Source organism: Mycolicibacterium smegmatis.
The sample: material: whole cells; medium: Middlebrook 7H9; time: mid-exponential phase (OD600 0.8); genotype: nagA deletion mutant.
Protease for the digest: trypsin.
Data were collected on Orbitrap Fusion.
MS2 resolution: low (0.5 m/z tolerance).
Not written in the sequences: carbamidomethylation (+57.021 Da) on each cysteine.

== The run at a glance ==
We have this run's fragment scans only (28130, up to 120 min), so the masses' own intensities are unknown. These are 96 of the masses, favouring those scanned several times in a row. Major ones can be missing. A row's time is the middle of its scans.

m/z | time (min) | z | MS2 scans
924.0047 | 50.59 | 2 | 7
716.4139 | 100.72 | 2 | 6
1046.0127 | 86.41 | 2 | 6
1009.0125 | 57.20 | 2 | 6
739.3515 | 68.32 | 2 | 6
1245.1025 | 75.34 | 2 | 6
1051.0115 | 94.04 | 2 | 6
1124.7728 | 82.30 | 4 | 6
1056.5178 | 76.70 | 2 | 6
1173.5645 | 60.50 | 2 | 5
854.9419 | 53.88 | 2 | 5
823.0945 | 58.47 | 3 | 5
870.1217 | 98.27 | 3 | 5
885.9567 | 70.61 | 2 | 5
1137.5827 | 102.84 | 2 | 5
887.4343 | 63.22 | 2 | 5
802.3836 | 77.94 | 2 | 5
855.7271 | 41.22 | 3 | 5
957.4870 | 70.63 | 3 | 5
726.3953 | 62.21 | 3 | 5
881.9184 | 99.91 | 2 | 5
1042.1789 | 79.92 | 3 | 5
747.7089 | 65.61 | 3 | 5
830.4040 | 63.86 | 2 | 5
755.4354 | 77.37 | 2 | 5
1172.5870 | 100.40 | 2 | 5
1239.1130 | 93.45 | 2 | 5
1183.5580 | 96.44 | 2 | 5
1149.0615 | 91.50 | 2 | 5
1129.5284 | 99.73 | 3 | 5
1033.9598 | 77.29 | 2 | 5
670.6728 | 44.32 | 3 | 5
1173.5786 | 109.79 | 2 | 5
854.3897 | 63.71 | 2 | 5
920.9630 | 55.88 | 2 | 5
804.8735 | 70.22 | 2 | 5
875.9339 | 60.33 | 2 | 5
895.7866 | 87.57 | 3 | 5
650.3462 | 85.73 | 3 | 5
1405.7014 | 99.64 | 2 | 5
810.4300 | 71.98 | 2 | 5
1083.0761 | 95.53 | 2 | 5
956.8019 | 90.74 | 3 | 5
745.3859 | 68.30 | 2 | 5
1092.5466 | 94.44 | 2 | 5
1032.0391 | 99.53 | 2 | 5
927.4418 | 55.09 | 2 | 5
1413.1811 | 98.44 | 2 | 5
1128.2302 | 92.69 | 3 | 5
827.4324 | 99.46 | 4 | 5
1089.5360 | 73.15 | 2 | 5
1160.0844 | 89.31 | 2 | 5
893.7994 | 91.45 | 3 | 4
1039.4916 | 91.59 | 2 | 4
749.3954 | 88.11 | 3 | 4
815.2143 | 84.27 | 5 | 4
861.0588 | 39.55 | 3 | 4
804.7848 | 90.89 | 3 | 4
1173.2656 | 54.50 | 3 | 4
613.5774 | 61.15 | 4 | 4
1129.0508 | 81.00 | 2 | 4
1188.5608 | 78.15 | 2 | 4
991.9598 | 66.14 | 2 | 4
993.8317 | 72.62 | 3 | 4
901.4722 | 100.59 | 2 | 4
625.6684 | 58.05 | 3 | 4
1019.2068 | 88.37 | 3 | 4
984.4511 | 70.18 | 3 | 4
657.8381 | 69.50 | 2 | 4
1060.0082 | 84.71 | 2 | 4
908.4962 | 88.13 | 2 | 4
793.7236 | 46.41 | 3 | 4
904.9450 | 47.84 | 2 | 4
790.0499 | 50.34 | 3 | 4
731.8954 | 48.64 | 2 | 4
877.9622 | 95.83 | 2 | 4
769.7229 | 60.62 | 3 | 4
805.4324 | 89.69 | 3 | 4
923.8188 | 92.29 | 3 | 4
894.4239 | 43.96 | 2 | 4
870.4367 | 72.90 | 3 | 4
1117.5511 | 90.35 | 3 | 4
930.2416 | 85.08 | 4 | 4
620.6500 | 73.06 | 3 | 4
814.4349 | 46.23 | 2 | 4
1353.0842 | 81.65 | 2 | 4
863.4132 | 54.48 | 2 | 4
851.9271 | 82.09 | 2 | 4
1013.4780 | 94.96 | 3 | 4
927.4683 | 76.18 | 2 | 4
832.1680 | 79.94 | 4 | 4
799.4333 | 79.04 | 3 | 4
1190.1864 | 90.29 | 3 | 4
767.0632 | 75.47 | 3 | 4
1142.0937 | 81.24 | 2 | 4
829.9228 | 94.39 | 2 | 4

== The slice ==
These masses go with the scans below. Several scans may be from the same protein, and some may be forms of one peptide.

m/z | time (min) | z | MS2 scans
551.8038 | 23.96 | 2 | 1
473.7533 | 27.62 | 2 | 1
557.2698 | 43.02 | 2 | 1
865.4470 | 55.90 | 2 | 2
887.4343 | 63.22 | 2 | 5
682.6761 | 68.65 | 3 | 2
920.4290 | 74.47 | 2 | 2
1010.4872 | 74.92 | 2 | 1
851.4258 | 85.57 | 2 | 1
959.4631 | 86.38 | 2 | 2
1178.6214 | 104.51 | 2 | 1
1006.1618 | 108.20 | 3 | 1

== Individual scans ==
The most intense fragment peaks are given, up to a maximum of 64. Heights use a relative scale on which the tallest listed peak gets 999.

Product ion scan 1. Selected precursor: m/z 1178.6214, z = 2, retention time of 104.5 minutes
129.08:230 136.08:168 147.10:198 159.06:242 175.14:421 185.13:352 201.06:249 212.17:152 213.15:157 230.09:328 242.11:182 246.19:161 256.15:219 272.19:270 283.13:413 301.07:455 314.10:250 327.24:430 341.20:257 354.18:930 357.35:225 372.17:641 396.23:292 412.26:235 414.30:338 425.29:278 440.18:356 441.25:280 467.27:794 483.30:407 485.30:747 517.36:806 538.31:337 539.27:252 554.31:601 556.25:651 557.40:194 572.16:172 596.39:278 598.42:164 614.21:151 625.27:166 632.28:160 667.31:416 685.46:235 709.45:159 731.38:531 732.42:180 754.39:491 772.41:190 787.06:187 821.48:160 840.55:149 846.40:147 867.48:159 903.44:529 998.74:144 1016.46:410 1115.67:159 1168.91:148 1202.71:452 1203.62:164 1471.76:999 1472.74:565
Likeliest peptide: SAAAALAESLPTASVLGDVDALSAR
Certainty: 0.99
From: Uncharacterized protein MSMEG_2731/MSMEI_2664 (MSMEG_2731, A0QVX6)
Fragment assignments:
159.06	b2+
175.14	y1+
212.17	b3-H2O+
230.09	b3+
246.19	y2+
283.13	b4-H2O+
301.07	b4+
354.18	b5-H2O+
372.17	b5+
467.27	b6-H2O+
485.30	b6+
517.36	y5+
538.31	b7-H2O+
556.25	b7+
557.40	b7+ 13C
614.21	y6-H2O+
632.28	y6+
667.31	b8-H2O+
685.46	b8+
731.38	y7+
732.42	y7+ 13C
754.39	b9-H2O+
772.41	b9+
846.40	y8+
867.48	b10-H2O+
903.44	y9+
1016.46	y10+
1115.67	y11+
1202.71	y12+
1203.62	y12+ 13C
1471.76	y15+
1472.74	y15+ 13C

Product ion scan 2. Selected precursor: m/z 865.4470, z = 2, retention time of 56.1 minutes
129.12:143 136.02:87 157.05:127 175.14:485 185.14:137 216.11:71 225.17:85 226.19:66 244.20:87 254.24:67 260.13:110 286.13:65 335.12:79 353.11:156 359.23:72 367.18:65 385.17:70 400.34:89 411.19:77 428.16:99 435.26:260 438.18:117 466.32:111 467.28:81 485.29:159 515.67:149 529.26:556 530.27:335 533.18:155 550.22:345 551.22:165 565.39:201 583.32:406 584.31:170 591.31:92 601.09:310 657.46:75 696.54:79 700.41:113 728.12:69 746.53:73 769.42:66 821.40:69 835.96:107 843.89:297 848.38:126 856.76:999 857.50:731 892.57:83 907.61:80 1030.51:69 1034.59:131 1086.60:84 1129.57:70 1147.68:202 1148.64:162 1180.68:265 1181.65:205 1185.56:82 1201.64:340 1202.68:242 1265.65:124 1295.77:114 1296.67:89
Likeliest peptide: RYDDLHTEVALLER
Certainty: 0.99
From: Uncharacterized protein MSMEG_2731/MSMEI_2664 (MSMEG_2731, A0QVX6)
Fragment assignments:
129.12	a1+
136.02	Imm-Y
157.05	y1-H2O+
175.14	y1+
286.13	y2-H2O+
435.26	b3+
533.18	b4-NH3+
550.22	b4+
551.22	b4+ 13C
565.39	b9++
583.32	y5-H2O+
591.31	y10++
601.09	b10++
657.46	b11++
700.41	y6+
856.76	prec-H2O++
1030.51	b8+
1129.57	b9+
1180.68	y10+
1181.65	y10+ 13C
1295.77	y11+

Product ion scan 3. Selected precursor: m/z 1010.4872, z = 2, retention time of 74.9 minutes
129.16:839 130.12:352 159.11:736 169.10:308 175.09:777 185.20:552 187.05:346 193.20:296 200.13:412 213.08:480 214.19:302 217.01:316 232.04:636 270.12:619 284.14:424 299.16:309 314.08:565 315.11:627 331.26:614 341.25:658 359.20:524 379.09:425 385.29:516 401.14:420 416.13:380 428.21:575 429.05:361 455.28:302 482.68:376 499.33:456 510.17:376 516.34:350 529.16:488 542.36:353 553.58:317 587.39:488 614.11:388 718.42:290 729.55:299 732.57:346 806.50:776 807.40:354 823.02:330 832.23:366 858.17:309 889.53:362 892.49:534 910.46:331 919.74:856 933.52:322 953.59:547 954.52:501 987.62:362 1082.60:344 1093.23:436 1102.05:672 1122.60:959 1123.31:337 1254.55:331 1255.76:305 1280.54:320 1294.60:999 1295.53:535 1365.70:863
Likeliest peptide: VIGAWQAGDTESAFAHFGR
Certainty: 0.99
From: Uncharacterized protein MSMEG_2731/MSMEI_2664 (MSMEG_2731, A0QVX6)
Fragment assignments:
159.11	Imm-W
175.09	y1+
185.20	a2+
213.08	b2+
232.04	y2+
270.12	b3+
341.25	b4+
379.09	y3+
516.34	y4+
587.39	y5+
892.49	y8+
1122.60	y10+
1294.60	y12+
1295.53	y12+ 13C
1365.70	y13+

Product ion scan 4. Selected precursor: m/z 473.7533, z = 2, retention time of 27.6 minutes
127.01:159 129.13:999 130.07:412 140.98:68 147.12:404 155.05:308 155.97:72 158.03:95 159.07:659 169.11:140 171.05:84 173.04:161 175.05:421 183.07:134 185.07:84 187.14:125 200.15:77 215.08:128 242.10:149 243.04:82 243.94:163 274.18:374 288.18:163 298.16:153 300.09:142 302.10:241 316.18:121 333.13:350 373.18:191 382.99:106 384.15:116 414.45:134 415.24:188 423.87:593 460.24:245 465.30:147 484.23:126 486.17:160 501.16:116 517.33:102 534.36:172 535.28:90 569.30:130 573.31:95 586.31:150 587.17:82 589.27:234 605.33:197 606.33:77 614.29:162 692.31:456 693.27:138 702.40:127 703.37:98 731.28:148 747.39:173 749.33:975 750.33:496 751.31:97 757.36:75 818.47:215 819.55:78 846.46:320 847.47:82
Likeliest peptide: KADDALWK
Certainty: 0.99
From: Uncharacterized protein MSMEG_2731/MSMEI_2664 (MSMEG_2731, A0QVX6)
Fragment assignments:
129.13	y1-H2O+
147.12	y1+
159.07	Imm-W
183.07	b2-NH3+
200.15	b2+
298.16	b3-NH3+
316.18	y2-NH3+
333.13	y2+
484.23	b5-NH3+
501.16	b5+
517.33	y4+
614.29	b6+
747.39	y6+
818.47	y7+
819.55	y7+ 13C

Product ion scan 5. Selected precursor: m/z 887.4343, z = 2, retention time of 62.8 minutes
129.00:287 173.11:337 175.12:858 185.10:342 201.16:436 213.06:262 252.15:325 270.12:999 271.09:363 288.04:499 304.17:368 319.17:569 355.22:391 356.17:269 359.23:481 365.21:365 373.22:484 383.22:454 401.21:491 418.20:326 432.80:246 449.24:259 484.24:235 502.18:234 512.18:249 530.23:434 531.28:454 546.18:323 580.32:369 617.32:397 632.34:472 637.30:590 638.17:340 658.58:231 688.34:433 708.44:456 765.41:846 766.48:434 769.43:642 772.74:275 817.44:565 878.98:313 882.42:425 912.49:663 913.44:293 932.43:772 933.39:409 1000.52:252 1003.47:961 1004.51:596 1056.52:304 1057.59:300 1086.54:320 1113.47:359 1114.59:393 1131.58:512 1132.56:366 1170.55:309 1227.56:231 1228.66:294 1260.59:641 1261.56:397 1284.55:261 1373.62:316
Likeliest peptide: LSSILEQADEAAQNER
Certainty: 0.99
From: Uncharacterized protein MSMEG_2731/MSMEI_2664 (MSMEG_2731, A0QVX6)
Fragment assignments:
173.11	a2+
175.12	y1+
201.16	b2+
270.12	b3-H2O+
288.04	b3+
304.17	y2+
383.22	b4-H2O+
401.21	b4+
418.20	y3+
502.18	y9++
546.18	y4+
617.32	y5+
688.34	y6+
817.44	y7+
932.43	y8+
933.39	y8+ 13C
1003.47	y9+
1004.51	y9+ 13C
1086.54	b10+
1131.58	y10+
1132.56	y10+ 13C
1228.66	b12+
1260.59	y11+
1261.56	y11+ 13C
1373.62	y12+

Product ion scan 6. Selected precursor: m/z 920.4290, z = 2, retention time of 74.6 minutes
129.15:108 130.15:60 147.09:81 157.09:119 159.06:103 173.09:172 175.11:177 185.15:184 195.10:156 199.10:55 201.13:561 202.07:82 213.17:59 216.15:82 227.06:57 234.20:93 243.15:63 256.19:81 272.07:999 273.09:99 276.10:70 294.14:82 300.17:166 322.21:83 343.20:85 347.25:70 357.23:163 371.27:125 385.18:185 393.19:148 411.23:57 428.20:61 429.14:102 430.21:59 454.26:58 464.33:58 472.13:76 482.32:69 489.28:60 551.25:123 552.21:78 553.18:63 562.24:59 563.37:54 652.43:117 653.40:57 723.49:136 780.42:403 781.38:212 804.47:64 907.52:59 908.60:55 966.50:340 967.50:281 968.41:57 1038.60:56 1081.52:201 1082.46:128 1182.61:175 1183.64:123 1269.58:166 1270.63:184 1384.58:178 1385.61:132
Likeliest peptide: AEALADSTDWGATSAAFR
Certainty: 0.99
From: Uncharacterized protein MSMEG_2731/MSMEI_2664 (MSMEG_2731, A0QVX6)
Fragment assignments:
157.09	y1-H2O+
159.06	Imm-W
173.09	a2+
175.11	y1+
201.13	b2+
272.07	b3+
322.21	y2+
357.23	a4+
385.18	b4+
393.19	y3+
428.20	a5+
464.33	y4+
551.25	y5+
652.43	y6+
653.40	y6+ 13C
723.49	y7+
780.42	y8+
781.38	y8+ 13C
966.50	y9+
1081.52	y10+
1082.46	y10+ 13C
1182.61	y11+
1183.64	y11+ 13C
1269.58	y12+
1384.58	y13+
1385.61	y13+ 13C

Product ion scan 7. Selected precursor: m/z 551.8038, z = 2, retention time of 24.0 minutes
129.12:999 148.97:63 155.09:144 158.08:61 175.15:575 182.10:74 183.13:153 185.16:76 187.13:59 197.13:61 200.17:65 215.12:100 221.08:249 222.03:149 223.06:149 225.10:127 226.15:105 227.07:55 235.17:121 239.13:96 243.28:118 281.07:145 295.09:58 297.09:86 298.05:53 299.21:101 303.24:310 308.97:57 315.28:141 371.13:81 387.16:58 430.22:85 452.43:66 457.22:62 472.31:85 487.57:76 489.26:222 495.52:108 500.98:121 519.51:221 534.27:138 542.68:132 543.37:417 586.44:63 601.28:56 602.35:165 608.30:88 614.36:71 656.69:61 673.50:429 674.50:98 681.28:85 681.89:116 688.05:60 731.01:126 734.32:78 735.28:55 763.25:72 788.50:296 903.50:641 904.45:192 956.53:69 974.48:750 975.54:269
Relative to scan 4, this peptide measures about 156.10 Da heavier. Shared peaks include scan 4's b2+ and b6+. Shifted by that mass: scan 4's y1+ to 303.24 (y2+ here), y2+ to 489.26 (y3+ here), y4+ to 673.50 (y5+ here), y6+ to 903.50 (y7+ here), y7+ to 974.48 (y8+ here).
Likeliest peptide: KADDALWKR
Certainty: 0.99
From: Uncharacterized protein MSMEG_2731/MSMEI_2664 (MSMEG_2731, A0QVX6)
Fragment assignments:
158.08	y1-NH3+
175.15	y1+
182.10	b2-H2O+
183.13	b2-NH3+
200.17	b2+
297.09	b3-H2O+
303.24	y2+
315.28	b3+
430.22	b4+
452.43	y7++
472.31	y3-NH3+
489.26	y3+
542.68	prec-H2O++
586.44	a6+
602.35	y4+
614.36	b6+
673.50	y5+
674.50	y5+ 13C
788.50	y6+
903.50	y7+
904.45	y7+ 13C
956.53	y8-H2O+
974.48	y8+
975.54	y8+ 13C

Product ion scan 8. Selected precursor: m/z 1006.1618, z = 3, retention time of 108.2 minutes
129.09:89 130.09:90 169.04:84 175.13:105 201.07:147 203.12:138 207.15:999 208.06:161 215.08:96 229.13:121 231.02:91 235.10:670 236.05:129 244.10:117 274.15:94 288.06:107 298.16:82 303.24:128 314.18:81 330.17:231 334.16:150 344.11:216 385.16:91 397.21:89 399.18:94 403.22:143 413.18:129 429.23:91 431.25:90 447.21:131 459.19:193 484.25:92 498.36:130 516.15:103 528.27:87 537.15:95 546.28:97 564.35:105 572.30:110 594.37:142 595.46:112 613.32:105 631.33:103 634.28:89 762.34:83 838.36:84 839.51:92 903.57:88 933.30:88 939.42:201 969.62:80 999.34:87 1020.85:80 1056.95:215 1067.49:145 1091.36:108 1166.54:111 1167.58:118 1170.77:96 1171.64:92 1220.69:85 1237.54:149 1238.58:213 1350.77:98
Likeliest peptide: SFVDDLDIDSLSMVEIAVQTEDKYGVK
Certainty: 0.99
From: Meromycolate extension acyl carrier protein (acpM, A0R0B3)
Fragment assignments:
129.09	y1-H2O+
130.09	y1-NH3+
207.15	a2+
229.13	y2-NH3+
235.10	b2+
303.24	y3+
334.16	b3+
431.25	b4-H2O+
546.28	b5-H2O+
564.35	b5+
594.37	y5+
838.36	y7+
939.42	y8+
999.34	y18++
1067.49	y9+
1166.54	y10+
1170.77	y21++
1220.69	b11+ or y11-NH3+
1237.54	y11+
1350.77	y12+

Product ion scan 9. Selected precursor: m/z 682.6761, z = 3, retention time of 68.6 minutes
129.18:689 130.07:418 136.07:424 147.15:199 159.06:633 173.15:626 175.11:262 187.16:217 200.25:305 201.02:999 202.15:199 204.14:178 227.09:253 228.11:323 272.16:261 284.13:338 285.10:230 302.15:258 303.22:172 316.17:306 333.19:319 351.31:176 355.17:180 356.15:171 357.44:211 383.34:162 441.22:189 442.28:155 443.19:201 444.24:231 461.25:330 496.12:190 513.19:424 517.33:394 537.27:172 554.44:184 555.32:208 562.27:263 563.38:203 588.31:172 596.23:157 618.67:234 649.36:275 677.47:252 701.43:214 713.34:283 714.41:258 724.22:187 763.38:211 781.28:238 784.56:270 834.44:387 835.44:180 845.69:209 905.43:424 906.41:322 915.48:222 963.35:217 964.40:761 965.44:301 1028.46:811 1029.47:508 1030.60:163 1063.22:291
Likeliest peptide: KEALAAEAEDIAANSTQWK
Certainty: 0.99
From: Uncharacterized protein MSMEG_2731/MSMEI_2664 (MSMEG_2731, A0QVX6)
Fragment assignments:
129.18	y1-H2O+
147.15	y1+
159.06	Imm-W
316.17	y2-NH3+
333.19	y2+
357.44	b7++
443.19	y3-H2O+
444.24	y3-NH3+
461.25	y3+
513.19	b5+
562.27	y4+
649.36	y5+
713.34	b7+
763.38	y6+
784.56	b16-H2O++ or b8+
834.44	y7+
835.44	y7+ 13C
905.43	y8+
1028.46	b10+
1029.47	b10+ 13C

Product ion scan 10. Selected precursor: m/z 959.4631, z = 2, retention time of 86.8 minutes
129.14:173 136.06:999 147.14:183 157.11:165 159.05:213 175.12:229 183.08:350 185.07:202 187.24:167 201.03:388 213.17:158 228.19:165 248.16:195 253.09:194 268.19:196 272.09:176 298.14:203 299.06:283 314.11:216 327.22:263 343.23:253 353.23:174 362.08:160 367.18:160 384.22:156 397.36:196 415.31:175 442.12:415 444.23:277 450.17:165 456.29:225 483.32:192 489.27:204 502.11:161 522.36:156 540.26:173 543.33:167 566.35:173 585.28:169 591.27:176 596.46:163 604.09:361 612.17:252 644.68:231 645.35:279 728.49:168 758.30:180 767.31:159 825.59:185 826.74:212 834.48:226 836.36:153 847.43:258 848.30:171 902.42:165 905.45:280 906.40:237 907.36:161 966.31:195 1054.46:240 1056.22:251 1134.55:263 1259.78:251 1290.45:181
Compared with scan 9, this peptide measures about 128.09 Da lighter. Shared peaks include that scan's y1+, y7+ and y8+. Shifted by that mass: that scan's b7+ to 585.28 (b6+ here).
Likeliest peptide: EALAAEAEDIAANSTQWK
Certainty: 0.90
From: Uncharacterized protein MSMEG_2731/MSMEI_2664 (MSMEG_2731, A0QVX6)
Fragment assignments:
129.14	y1-H2O+
147.14	y1+
159.05	Imm-W
183.08	b2-H2O+
201.03	b2+
314.11	b3+
367.18	b4-H2O+
444.23	y3-NH3+
456.29	b5+
585.28	b6+
767.31	b8-H2O+ or y14++
834.48	y7+
905.45	y8+

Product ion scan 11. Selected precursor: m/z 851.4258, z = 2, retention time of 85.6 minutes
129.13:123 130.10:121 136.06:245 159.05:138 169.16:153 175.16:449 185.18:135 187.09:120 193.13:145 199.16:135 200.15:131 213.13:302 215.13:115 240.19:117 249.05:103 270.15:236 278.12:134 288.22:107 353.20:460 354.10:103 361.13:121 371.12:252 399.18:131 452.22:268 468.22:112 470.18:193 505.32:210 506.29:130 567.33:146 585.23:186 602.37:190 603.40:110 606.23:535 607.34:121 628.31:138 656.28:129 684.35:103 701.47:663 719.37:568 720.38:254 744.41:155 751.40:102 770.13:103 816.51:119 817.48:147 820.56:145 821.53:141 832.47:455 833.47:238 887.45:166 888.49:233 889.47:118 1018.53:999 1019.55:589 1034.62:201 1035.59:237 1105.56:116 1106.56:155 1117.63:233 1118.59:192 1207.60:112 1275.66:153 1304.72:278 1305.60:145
Likeliest peptide: VDPDGTVWLITGSGER
Certainty: 0.99
From: Uncharacterized protein MSMEG_2731/MSMEI_2664 (MSMEG_2731, A0QVX6)
Fragment assignments:
159.05	Imm-W
175.16	y1+
187.09	a2+
215.13	b2+
361.13	y3+
399.18	a4+
505.32	y5+
567.33	b6-H2O+
585.23	b6+
606.23	y6+
607.34	y6+ 13C
656.28	a7+
684.35	b7+
719.37	y7+
720.38	y7+ 13C
744.41	y14++
832.47	y8+
833.47	y8+ 13C
1018.53	y9+
1019.55	y9+ 13C
1117.63	y10+
1118.59	y10+ 13C
1275.66	y12+

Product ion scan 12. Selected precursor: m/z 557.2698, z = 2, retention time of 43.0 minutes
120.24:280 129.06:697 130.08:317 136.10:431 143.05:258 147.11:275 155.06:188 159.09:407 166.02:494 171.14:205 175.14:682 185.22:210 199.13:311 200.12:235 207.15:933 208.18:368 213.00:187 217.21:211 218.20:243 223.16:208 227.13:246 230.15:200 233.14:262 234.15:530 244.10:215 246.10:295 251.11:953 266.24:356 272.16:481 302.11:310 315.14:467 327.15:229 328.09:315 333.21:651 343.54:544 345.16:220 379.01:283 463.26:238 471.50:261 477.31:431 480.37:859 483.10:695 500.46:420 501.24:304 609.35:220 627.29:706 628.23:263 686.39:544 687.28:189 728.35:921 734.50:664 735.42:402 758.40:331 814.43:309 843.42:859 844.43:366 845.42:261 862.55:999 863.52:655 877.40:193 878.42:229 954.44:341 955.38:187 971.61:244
Likeliest peptide: AAQDTFFSAR
Certainty: 0.99
From: Uncharacterized protein MSMEG_2731/MSMEI_2664 (MSMEG_2731, A0QVX6)
Fragment assignments:
120.24	Imm-F
143.05	b2+
175.14	y1+
246.10	y2+
333.21	y3+
463.26	y4-NH3+
480.37	y4+
609.35	y5-H2O+
627.29	y5+
628.23	y5+ 13C
728.35	y6+
843.42	y7+
844.43	y7+ 13C
971.61	y8+

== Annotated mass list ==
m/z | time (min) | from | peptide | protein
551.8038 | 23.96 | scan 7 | KADDALWKR | MSMEG_2731
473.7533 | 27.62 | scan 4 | KADDALWK | MSMEG_2731
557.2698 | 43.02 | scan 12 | AAQDTFFSAR | MSMEG_2731
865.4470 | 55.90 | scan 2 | RYDDLHTEVALLER | MSMEG_2731
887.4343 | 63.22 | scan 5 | LSSILEQADEAAQNER | MSMEG_2731
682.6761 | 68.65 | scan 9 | KEALAAEAEDIAANSTQWK | MSMEG_2731
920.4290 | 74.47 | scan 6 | AEALADSTDWGATSAAFR | MSMEG_2731
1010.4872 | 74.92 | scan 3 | VIGAWQAGDTESAFAHFGR | MSMEG_2731
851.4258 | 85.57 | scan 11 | VDPDGTVWLITGSGER | MSMEG_2731
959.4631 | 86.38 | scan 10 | EALAAEAEDIAANSTQWK | MSMEG_2731
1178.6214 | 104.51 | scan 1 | SAAAALAESLPTASVLGDVDALSAR | MSMEG_2731
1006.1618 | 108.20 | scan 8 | SFVDDLDIDSLSMVEIAVQTEDKYGVK | acpM

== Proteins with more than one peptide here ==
- Scans 1, 2, 3, 4, 5, 6, 7, 9, 10, 11 and 12: 11 peptides of Uncharacterized protein MSMEG_2731/MSMEI_2664 (MSMEG_2731, A0QVX6). These scans cover residues 62-110, 124-164, 178-196, 218-226, 263-280 and 306-315 of its 454 residues.